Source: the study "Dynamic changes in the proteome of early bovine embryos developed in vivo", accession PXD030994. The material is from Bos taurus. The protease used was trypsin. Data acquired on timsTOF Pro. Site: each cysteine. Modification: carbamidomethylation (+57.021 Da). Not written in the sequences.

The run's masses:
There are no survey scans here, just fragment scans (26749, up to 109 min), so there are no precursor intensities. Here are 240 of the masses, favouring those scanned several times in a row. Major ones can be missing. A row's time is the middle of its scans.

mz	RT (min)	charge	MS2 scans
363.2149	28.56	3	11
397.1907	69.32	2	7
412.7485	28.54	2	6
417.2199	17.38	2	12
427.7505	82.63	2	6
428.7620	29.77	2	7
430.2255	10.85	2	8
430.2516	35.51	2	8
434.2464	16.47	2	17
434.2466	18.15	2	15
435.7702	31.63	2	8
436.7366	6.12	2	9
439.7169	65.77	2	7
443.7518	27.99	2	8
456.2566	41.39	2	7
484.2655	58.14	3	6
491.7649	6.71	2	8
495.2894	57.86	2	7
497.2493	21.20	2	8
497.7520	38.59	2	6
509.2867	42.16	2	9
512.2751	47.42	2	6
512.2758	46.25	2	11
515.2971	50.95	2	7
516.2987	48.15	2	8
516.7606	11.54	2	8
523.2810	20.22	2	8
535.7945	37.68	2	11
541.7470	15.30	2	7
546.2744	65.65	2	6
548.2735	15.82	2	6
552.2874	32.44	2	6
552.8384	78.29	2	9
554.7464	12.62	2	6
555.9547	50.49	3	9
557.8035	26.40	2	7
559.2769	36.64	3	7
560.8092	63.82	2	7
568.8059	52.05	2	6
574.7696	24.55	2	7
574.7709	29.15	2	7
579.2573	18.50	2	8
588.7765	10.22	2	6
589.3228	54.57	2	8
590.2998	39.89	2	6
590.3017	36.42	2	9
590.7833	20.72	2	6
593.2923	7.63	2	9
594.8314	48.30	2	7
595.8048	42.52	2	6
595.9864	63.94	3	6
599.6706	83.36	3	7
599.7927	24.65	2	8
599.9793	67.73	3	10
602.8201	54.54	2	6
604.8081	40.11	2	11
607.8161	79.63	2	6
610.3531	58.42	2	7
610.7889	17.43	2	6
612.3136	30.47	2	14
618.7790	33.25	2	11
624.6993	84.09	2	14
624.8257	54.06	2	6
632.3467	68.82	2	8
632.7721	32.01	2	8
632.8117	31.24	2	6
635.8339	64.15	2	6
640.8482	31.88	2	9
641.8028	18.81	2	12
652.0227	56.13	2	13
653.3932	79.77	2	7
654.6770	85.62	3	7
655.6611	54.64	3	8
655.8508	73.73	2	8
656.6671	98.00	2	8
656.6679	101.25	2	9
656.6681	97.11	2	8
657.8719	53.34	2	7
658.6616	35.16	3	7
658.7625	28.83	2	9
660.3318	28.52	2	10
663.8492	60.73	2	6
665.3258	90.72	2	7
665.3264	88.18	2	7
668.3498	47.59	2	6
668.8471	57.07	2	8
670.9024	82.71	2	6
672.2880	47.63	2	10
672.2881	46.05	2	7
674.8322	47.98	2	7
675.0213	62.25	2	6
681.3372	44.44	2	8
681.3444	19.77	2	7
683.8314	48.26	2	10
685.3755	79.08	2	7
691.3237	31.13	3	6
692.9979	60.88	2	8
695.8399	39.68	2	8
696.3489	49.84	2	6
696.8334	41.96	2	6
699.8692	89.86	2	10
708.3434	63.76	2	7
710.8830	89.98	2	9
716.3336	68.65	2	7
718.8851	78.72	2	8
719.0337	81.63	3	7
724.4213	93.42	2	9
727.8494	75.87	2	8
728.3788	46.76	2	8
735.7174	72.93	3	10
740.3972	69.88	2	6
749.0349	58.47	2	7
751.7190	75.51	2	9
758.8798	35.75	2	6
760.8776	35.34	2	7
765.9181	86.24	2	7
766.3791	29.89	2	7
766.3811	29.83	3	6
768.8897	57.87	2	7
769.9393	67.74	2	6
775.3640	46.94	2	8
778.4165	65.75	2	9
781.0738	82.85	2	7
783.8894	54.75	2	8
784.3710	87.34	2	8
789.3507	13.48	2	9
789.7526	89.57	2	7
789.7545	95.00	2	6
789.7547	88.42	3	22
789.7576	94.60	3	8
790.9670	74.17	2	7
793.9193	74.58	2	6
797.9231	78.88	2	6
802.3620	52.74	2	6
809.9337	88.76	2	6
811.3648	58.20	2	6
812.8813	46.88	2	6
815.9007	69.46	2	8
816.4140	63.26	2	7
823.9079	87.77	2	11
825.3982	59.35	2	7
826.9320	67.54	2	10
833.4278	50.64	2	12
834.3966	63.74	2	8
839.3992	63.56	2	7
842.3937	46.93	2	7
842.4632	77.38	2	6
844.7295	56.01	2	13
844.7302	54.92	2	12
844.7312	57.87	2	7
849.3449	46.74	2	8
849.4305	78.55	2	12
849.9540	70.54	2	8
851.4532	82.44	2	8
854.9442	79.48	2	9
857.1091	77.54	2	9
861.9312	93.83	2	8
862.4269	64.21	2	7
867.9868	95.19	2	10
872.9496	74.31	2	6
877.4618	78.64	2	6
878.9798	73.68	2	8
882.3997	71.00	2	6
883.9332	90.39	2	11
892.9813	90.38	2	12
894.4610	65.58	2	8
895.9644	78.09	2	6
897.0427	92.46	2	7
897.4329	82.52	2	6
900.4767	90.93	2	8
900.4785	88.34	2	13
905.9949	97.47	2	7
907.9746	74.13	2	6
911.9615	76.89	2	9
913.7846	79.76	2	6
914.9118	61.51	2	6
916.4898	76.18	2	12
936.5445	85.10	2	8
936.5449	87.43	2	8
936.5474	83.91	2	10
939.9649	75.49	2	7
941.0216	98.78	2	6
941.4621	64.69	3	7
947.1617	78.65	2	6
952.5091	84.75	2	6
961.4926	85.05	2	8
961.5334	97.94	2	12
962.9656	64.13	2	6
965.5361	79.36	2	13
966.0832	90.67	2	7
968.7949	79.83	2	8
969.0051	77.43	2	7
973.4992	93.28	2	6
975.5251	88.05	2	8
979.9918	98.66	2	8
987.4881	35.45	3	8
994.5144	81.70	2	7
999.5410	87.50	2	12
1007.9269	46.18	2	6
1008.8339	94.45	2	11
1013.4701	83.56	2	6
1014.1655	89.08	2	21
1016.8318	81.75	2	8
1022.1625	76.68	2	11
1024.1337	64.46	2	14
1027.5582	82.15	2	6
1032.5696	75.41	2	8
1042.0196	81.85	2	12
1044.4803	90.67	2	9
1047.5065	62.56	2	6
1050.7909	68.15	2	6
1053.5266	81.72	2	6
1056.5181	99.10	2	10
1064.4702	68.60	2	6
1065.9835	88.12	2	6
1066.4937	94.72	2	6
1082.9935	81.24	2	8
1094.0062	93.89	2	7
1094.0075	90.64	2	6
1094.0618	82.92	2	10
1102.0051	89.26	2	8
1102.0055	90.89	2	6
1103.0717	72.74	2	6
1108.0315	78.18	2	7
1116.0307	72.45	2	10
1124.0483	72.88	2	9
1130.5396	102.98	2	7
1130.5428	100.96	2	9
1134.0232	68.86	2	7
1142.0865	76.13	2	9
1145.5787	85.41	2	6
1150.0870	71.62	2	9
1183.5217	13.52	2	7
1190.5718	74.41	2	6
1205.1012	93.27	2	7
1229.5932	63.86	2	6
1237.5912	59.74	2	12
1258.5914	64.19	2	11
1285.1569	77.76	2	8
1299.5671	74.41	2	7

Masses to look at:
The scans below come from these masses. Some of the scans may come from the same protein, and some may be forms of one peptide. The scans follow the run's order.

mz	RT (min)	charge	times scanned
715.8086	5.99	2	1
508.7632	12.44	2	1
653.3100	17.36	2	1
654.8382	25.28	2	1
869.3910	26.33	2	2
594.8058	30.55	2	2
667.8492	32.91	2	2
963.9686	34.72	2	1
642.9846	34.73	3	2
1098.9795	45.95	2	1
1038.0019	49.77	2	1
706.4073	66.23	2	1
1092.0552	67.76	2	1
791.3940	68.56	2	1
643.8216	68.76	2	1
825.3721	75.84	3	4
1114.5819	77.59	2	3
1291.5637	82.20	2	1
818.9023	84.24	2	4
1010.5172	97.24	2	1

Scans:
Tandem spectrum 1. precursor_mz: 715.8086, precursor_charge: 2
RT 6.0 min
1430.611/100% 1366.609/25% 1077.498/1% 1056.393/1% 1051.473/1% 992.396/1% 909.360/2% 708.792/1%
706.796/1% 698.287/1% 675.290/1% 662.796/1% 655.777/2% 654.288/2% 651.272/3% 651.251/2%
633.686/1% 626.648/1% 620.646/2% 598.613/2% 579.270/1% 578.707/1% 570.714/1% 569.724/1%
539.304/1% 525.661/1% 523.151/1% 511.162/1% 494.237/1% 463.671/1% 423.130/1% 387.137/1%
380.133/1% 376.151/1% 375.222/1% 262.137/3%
Assignment: TYDRDNSGM(ox)IDK, very likely
Annotated peaks: y2 262.14, y3 375.22, y5 579.27, b5 651.27, p-H2O²⁺ 706.80, b8 909.36, b9-CH4SO 992.40, y9 1051.47, b9 1056.39, p 1430.61

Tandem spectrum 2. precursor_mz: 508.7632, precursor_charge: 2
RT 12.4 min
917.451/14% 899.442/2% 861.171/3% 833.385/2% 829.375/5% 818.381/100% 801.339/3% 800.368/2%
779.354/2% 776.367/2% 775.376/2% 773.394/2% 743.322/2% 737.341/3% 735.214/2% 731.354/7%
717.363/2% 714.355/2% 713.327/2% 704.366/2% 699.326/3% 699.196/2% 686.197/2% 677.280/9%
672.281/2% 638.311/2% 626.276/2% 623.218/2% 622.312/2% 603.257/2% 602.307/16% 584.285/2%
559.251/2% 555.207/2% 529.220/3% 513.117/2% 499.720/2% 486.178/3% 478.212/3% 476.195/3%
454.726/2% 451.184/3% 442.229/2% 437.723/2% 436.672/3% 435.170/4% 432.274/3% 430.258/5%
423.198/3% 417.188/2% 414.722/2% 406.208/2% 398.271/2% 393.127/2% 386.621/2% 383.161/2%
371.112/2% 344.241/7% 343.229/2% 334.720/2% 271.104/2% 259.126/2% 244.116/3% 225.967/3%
Assignment: VVSEGDSPVK, near certain
Annotated peaks: y3 343.23, y4 430.26, y6 602.31, y7-H2O 713.33, y7 731.35, y8-H2O 800.37, y8-NH3 801.34, y8 818.38, y9-H2O 899.44, y9 917.45

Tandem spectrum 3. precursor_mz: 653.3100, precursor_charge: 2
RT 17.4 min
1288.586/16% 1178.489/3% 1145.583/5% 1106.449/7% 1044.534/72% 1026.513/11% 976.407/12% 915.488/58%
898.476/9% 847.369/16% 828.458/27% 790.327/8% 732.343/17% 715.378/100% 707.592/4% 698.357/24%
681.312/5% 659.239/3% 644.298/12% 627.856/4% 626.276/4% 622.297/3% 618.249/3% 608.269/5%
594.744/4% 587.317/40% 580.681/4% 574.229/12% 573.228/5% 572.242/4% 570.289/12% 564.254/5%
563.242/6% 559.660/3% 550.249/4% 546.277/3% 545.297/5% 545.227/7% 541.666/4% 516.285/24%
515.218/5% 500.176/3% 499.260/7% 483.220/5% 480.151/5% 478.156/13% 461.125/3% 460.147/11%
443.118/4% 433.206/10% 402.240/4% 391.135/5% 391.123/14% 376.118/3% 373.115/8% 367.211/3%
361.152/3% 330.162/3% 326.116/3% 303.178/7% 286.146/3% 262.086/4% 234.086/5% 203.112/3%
Assignment: CTESLQANVQR, near certain
Annotated peaks: a2 234.09, b2 262.09, y2-NH3 286.15, y2 303.18, int(ESL) 330.16, b3-H2O 373.12, b3 391.12, y3 402.24, b4-H2O 460.15, b4 478.16, y4-NH3 499.26, y4 516.29, y5-NH3 570.29, b5-H2O 573.23, y5 587.32, p-H2O²⁺ 644.30, y6-NH3 698.36, y6 715.38, b7 790.33, y7 828.46, y8-NH3 898.48, y8 915.49, y9-H2O 1026.51, y9 1044.53, y10 1145.58

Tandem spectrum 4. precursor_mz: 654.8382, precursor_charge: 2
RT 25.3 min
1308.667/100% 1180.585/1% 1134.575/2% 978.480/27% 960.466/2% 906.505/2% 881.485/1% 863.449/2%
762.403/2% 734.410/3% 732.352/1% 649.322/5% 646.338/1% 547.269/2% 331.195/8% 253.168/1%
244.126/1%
Assignment: IRYESLTDPSK, very likely
Annotated peaks: b2-NH3 253.17, y3 331.20, y5 547.27, b5 649.32, a6 734.41, b6 762.40, b7 863.45, b8-H2O 960.47, b8 978.48, p 1308.67

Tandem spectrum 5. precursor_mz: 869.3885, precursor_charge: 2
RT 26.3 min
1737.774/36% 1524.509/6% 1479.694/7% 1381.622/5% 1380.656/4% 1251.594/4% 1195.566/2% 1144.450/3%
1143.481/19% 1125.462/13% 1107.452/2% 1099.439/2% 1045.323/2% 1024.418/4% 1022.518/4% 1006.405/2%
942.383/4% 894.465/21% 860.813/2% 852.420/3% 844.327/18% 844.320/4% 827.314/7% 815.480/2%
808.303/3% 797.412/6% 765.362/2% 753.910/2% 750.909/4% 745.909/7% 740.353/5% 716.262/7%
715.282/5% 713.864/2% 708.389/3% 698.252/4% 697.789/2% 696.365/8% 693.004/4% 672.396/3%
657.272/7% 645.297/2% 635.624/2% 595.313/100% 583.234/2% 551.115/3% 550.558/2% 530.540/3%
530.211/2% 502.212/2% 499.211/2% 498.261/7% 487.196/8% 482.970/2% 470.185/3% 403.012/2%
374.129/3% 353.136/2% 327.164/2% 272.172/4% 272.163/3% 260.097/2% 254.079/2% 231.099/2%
Assignment: EEVEGGDQPTTPPEPR, near certain
Annotated peaks: a2 231.10, y2 272.17, int(QPT) 327.16, b4 487.20, y4 498.26, b6-H2O 583.23, y5 595.31, y6 696.37, b7-H2O 698.25, b7 716.26, y14²⁺ 740.35, y7 797.41, b8-NH3 827.31, b8 844.33, y8 894.47, y9 1022.52, b10-H2O 1024.42, b11-H2O 1125.46, b11 1143.48, y12 1251.59, y13 1380.66, y14 1479.69, p 1737.77

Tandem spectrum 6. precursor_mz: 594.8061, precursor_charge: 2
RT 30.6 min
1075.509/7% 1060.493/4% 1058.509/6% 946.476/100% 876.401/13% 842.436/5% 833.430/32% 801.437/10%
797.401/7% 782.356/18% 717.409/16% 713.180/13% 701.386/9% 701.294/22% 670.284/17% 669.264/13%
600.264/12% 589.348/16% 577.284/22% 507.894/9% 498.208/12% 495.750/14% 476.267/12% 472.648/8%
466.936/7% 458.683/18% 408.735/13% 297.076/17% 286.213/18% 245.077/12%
Assignment: LENDQIESLK, near certain
Annotated peaks: y4 476.27, y5 589.35, b5 600.26, y6 717.41, y8 946.48, y9-NH3 1058.51, y9 1075.51

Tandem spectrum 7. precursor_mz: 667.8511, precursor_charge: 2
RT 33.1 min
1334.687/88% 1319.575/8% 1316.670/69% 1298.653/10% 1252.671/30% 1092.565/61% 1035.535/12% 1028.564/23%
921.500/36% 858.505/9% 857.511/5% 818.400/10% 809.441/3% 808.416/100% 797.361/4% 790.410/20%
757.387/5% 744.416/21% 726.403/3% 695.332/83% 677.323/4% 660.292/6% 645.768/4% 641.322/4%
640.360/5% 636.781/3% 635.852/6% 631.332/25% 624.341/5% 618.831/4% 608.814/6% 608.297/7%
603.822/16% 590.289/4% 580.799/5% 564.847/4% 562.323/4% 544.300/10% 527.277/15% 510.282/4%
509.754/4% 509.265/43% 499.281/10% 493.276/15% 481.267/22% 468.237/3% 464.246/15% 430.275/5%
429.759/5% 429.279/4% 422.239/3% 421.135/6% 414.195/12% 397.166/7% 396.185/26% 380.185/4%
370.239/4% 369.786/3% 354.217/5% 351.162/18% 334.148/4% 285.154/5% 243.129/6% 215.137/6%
Assignment: EIGNIISDAM(ox)KK, near certain
Annotated peaks: a2 215.14, b2 243.13, int(IGN) 285.15, b4-H2O 396.19, b4-NH3 397.17, b4 414.20, int(SDAM(ox)) 421.14, y3 422.24, y4-CH4SO 429.28, y4 493.28, a5 499.28, b5-H2O 509.27, b5 527.28, y5-CH4SO 544.30, y5-H2O 590.29, y5 608.30, y6-CH4SO 631.33, p-CH4SO²⁺ 635.85, b6 640.36, y6-H2O 677.32, y6 695.33, y7-CH4SO 744.42, y7-H2O 790.41, y7 808.42, y8 921.50, y10-CH4SO 1028.56, y9 1035.54, y10 1092.57, p 1334.69

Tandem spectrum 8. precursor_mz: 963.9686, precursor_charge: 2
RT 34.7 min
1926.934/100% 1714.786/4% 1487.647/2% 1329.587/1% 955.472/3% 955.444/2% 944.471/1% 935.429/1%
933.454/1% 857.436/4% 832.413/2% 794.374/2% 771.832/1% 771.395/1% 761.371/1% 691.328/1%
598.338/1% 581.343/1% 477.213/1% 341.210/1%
Assignment: VIQVSAGDSHTAALTEDGR, very likely
Annotated peaks: b3 341.21, y7 761.37, y8 832.41, b9 857.44, y9 933.45, p-NH3²⁺ 955.47, y13 1329.59, y15 1487.65, y17 1714.79, p 1926.93

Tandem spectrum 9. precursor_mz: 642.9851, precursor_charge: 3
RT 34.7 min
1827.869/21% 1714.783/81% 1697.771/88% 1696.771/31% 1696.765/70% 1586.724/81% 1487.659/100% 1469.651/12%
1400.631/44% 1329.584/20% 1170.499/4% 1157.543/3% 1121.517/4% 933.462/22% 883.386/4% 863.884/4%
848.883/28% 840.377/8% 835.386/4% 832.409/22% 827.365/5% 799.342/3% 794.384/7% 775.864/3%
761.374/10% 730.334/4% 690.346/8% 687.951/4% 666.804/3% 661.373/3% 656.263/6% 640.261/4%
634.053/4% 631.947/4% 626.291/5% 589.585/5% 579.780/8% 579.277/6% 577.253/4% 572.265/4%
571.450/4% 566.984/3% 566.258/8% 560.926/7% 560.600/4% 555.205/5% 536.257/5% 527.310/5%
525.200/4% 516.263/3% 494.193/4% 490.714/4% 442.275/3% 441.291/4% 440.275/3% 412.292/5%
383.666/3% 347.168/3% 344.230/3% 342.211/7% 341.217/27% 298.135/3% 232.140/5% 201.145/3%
The same neutral mass as scan 8, in a different charge state and at about the same time. Shared peaks include scan 8's b3, y7, y8, y9, y13, y15 and y17.
Assignment: VIQVSAGDSHTAALTEDGR, near certain
Annotated peaks: y2 232.14, b3 341.22, y3 347.17, b5 527.31, y17³⁺ 572.27, y5 577.25, y11²⁺ 579.28, y11²⁺+i 579.78, y6 690.35, y7 761.37, y8 832.41, y17-H2O²⁺ 848.88, y9 933.46, y11 1157.54, y13 1329.58, y14 1400.63, y15-H2O 1469.65, y15 1487.66, y16 1586.72, y17-H2O 1696.77, y17-NH3 1697.77, y17 1714.78, y18 1827.87

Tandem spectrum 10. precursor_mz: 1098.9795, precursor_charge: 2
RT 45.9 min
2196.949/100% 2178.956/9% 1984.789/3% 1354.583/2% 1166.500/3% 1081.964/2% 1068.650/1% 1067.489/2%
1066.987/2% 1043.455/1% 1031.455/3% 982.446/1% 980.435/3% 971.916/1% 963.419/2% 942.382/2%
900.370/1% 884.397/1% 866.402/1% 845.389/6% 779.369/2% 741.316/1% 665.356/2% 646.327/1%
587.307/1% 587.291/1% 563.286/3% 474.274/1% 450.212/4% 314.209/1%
Assignment: LVTSGEEEWGENSDTIM(ox)QR, near certain
Annotated peaks: b3 314.21, y3 450.21, y4 563.29, b6 587.31, y5-H2O 646.33, y12²⁺ 741.32, y6 779.37, b8 845.39, y7 866.40, y16²⁺ 942.38, y8-NH3 963.42, y8 980.44, b9 1031.46, p-CH4SO²⁺ 1066.99, p-CH4SO²⁺+i 1067.49, y10 1166.50, y17 1984.79, p 2196.95

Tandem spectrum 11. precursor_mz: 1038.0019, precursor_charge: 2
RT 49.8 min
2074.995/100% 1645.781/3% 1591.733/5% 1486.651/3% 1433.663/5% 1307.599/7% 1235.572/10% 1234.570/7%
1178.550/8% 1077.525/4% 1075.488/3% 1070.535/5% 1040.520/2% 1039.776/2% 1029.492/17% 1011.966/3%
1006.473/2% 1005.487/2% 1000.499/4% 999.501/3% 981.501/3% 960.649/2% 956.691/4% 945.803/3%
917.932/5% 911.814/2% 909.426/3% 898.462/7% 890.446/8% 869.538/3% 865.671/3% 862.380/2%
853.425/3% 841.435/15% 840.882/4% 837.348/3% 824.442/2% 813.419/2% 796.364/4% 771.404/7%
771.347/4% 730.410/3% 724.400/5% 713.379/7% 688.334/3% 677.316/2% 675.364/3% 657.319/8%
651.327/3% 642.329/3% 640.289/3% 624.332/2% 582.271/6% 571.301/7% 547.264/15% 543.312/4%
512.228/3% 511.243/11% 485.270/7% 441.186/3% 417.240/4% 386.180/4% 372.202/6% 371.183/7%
Assignment: LQEISAQAGTADELTDSTPK, very likely
Annotated peaks: b3 371.18, a5 543.31, y5 547.26, b5 571.30, b6-H2O 624.33, b6 642.33, y16²⁺ 796.36, b8 841.44, y8 890.45, b9 898.46, b10-H2O 981.50, b10 999.50, y9 1005.49, p-NH3²⁺ 1029.49, b11 1070.54, y12 1234.57, y12+i 1235.57, y14 1433.66, y16 1591.73, p 2075.00

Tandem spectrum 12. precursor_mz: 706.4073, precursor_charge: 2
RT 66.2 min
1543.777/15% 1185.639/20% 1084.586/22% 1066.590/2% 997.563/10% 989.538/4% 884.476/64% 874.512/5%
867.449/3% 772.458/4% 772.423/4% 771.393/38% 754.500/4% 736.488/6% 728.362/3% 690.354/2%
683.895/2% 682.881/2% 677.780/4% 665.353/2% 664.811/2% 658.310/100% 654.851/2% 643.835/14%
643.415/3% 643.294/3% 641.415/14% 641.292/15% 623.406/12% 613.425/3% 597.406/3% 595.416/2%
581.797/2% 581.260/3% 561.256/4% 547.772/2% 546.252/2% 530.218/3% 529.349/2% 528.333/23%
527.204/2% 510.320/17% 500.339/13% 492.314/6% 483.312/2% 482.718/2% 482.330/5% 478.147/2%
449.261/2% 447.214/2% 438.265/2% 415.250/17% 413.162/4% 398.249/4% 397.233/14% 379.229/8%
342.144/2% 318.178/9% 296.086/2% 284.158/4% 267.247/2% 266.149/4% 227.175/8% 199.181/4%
Assignment: ILTSILLPNENGK, near certain
Annotated peaks: a2 199.18, b2 227.18, y3 318.18, b4-H2O 397.23, b4 415.25, int(LLPN) 438.27, y4 447.21, a5 500.34, b5-H2O 510.32, b5 528.33, y5 561.26, a6 613.43, b6-H2O 623.41, y6-NH3 641.29, b6 641.42, y6 658.31, b7-H2O 736.49, b7 754.50, y7 771.39, y8-NH3 867.45, y8 884.48, y9 997.56, y10-H2O 1066.59, y10 1084.59, y11 1185.64

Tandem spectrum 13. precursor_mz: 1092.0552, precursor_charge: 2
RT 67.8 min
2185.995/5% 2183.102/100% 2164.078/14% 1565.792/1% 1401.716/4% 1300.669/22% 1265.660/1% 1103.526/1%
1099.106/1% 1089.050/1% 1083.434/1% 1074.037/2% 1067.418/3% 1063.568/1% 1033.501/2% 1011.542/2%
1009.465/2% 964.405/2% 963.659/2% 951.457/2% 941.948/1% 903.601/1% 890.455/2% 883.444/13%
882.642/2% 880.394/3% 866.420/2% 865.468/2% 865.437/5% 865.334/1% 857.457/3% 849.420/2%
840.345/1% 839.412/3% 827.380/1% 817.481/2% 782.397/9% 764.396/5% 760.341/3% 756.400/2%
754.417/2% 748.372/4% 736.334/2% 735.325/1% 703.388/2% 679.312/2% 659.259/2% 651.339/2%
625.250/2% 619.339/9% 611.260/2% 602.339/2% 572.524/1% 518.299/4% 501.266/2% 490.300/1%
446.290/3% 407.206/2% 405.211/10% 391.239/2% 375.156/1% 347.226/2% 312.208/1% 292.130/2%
Assignment: QYLITYTPVAGGDTQEVTVK, near certain
Annotated peaks: b2 292.13, y3 347.23, b3 405.21, y4 446.29, a4 490.30, b4-NH3 501.27, b4 518.30, b5 619.34, y6 703.39, b6-H2O 764.40, b6 782.40, b7-H2O 865.44, b7-NH3 866.42, b7 883.44, y10 1033.50, y13 1300.67, y14 1401.72, p 2183.10

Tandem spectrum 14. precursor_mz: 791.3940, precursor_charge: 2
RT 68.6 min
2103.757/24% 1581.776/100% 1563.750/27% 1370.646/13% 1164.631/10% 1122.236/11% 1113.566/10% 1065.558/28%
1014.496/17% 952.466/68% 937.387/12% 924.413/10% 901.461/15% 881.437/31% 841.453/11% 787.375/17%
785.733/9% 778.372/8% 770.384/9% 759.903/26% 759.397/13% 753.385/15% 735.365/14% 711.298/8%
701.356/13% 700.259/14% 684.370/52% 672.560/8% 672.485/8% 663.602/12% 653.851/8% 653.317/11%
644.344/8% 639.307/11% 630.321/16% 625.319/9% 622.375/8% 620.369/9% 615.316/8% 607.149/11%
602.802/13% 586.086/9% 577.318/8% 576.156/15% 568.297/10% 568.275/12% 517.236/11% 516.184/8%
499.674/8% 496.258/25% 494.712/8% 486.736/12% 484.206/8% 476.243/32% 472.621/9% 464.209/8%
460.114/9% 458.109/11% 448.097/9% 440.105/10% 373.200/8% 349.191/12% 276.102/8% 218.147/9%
Assignment: AAAGM(ox)VLAELYVSDR, very likely
Annotated peaks: int(AGM(ox)) 276.10, y4 476.24, b6 517.24, b7 630.32, y5 639.31, b8 701.36, y6-NH3 735.37, p-CH4SO²⁺ 759.40, y7 881.44, y8 952.47, y9 1065.56, y10 1164.63, p 1581.78

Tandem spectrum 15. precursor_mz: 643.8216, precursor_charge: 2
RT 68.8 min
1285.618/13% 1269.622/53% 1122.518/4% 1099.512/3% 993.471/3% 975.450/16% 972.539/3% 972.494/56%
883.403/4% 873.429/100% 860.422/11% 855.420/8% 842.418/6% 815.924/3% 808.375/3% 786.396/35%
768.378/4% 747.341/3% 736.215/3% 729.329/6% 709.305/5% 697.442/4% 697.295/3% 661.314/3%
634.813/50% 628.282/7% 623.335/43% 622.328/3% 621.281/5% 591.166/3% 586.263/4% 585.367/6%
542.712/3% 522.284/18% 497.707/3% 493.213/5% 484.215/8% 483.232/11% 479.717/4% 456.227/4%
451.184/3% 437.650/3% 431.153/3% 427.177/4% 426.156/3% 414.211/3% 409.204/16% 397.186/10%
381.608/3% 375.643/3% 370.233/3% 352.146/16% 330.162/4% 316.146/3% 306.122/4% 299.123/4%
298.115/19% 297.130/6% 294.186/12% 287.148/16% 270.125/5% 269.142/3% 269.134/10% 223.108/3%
Assignment: QWVSYTIDFK, near certain
Annotated peaks: a2 287.15, b2-H2O 297.13, b2-NH3 298.12, int(TID) 330.16, int(SYT) 352.15, b3-NH3 397.19, y3 409.20, b3 414.21, b4-H2O 483.23, b4-NH3 484.22, y4 522.28, y5 623.34, p-H2O²⁺ 634.81, b6-H2O 747.34, y6 786.40, y7-H2O 855.42, b7-H2O 860.42, y7 873.43, y8 972.49, b8-H2O 975.45, b9-H2O 1122.52

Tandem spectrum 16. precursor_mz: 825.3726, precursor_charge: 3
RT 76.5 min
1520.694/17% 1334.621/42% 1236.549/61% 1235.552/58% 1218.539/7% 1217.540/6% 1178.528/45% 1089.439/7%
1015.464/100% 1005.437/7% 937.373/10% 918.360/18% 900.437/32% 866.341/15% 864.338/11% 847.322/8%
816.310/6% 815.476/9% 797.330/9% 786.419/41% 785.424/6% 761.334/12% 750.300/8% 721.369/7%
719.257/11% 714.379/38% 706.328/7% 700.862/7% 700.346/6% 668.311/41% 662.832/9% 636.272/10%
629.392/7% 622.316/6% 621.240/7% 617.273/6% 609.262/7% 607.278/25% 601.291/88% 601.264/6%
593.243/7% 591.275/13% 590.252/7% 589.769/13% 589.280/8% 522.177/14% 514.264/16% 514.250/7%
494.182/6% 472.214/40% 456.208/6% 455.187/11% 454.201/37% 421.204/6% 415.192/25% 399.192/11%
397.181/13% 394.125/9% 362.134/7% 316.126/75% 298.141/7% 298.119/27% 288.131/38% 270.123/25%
Assignment: unassigned
Seems to contain ions of: EWVGYDDAISFGYK, 2+, precursor 825.37. Ions: y4 514.26, y6 714.38, y7 785.42, y11 1235.55, y12 1334.62

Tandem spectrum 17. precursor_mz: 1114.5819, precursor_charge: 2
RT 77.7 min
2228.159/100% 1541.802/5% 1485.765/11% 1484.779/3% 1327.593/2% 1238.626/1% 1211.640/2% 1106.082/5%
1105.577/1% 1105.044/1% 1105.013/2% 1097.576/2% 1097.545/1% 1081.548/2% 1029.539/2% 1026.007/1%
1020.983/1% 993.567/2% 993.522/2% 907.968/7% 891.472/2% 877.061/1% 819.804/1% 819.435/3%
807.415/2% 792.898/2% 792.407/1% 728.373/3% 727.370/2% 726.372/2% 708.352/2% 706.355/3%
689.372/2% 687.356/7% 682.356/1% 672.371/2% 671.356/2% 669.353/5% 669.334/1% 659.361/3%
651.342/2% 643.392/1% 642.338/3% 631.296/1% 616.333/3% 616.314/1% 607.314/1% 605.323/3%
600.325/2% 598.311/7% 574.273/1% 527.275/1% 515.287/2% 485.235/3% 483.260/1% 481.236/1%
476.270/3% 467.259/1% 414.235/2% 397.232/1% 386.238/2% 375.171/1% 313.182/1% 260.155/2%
Assignment: TAAGLTTAGPQQIQALTEEVTK, very likely
Annotated peaks: int(IQA) 313.18, a5 386.24, b5 414.24, int(PQQI) 467.26, y4 476.27, b6 515.29, b7-H2O 598.31, y5 605.32, b7 616.33, b8-H2O 669.35, b8 687.36, y6 706.36, b9-H2O 726.37, y7 819.44, y17²⁺ 907.97, b12 1097.55, p-H2O²⁺ 1105.58, p-NH3²⁺ 1106.08, y13 1484.78, y14 1541.80, p 2228.16

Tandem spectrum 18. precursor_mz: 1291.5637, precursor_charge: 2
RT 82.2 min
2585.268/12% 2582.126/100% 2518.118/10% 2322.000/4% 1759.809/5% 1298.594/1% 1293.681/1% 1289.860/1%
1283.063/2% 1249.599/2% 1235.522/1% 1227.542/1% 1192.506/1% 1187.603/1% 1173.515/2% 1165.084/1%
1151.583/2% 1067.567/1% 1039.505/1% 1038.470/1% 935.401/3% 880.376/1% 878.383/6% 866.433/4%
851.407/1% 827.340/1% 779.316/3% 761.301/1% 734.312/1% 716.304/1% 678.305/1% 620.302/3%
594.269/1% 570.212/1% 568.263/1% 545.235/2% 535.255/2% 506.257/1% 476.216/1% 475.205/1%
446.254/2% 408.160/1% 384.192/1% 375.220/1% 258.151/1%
Assignment: IM(ox)QSSSEVGYDAM(ox)LGDFVNMVEK, near certain
Annotated peaks: y3 375.22, b4 476.22, y4 506.26, b5-H2O 545.24, y5 620.30, y13-NH3²⁺ 734.31, b7-H2O 761.30, b7 779.32, y7 866.43, b8 878.38, b9 935.40, y9 1038.47, p-NH3²⁺ 1283.06, y11 1298.59, y21 2322.00, p 2582.13

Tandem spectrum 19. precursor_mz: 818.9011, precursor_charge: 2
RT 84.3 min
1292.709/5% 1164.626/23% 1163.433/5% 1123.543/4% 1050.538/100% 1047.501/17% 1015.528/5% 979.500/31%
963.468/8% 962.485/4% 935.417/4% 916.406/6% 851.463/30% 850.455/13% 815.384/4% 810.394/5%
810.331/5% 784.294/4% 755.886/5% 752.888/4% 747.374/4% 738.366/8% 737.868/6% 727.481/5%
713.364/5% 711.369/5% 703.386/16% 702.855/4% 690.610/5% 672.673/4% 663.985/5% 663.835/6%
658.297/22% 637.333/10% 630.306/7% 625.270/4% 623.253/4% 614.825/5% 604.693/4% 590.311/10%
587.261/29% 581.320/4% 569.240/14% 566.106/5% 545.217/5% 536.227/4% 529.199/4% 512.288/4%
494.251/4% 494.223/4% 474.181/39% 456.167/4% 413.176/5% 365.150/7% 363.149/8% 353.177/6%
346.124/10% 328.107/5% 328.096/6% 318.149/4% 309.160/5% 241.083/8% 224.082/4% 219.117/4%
Assignment: DTEQIAEFLEQSVK, near certain
Annotated peaks: b3-H2O 328.11, b3 346.12, b4-H2O 456.17, b4 474.18, b5 587.26, y5 590.31, a6 630.31, y11-H2O²⁺ 637.33, b6 658.30, y6 703.39, y13-NH3²⁺ 752.89, p-NH3²⁺ 810.39, y7 850.46, b8-H2O 916.41, y8-NH3 962.49, y8 979.50, b9 1047.50, y9 1050.54

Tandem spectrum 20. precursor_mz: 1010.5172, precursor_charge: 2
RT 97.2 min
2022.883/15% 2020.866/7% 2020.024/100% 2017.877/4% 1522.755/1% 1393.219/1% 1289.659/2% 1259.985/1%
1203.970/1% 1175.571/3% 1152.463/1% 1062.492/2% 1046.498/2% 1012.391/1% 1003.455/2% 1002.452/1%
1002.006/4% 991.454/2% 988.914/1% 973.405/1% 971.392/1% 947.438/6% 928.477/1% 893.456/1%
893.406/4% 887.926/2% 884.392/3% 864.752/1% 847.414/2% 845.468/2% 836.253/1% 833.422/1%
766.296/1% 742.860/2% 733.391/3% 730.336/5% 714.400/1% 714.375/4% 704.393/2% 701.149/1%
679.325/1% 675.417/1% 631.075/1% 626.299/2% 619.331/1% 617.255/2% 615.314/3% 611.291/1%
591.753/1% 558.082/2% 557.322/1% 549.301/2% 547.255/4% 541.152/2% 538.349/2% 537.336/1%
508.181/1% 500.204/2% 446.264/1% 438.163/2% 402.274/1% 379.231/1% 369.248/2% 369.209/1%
Assignment: LPSVTSFILDTEAVAWDR, toss-up
Annotated peaks: b4-H2O 379.23, y4 547.26, b7-H2O 714.38, b8 845.47, p-NH3²⁺ 1002.01, y9 1062.49, y10 1175.57, y13 1522.76

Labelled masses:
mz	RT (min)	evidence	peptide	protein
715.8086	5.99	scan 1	TYDRDNSGM(ox)IDK	PDCD6
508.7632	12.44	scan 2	VVSEGDSPVK	LIG1
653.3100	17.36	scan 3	CTESLQANVQR	RPL13
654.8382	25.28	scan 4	IRYESLTDPSK	HSP90AA1 (or a close relative)
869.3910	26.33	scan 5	EEVEGGDQPTTPPEPR	LIG1
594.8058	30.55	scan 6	LENDQIESLK	MARS1
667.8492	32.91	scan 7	EIGNIISDAM(ox)KK	HSPD1
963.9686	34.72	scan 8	VIQVSAGDSHTAALTEDGR	RCC1
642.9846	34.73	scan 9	VIQVSAGDSHTAALTEDGR	RCC1
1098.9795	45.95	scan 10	LVTSGEEEWGENSDTIM(ox)QR	LIG1
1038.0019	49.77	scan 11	LQEISAQAGTADELTDSTPK	FASN
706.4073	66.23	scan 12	ILTSILLPNENGK	BPIFB1
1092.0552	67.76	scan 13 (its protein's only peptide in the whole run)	QYLITYTPVAGGDTQEVTVK	COL12A1 (rests on one peptide)
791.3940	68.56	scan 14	AAAGM(ox)VLAELYVSDR	NARS
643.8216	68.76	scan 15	QWVSYTIDFK	SORT1
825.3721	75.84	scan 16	not assigned	-
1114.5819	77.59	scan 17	TAAGLTTAGPQQIQALTEEVTK	MARS1
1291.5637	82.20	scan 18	IM(ox)QSSSEVGYDAM(ox)LGDFVNMVEK	HSPD1
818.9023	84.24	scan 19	DTEQIAEFLEQSVK	LIG1
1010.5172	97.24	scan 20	LPSVTSFILDTEAVAWDR (uncertain)	LIG1, if the peptide is right

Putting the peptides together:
- Scans 2, 5, 10 and 19: 4 peptides of DNA ligase (LIG1, A0A3S5ZPU0). These scans cover residues 137-155, 197-206, 325-340 and 852-865 of its 1068 residues. Scan 20 may belong here too.
- Scans 6 and 17: 2 peptides of Methionine--tRNA ligase, cytoplasmic (MARS1, Q2T9L8). These scans cover residues 805-814 and 828-849 of its 898 residues.
- Scans 7 and 18: 2 peptides of 60 kDa heat shock protein, mitochondrial (HSPD1, P31081). These scans cover residues 181-192 and 494-516 of its 573 residues.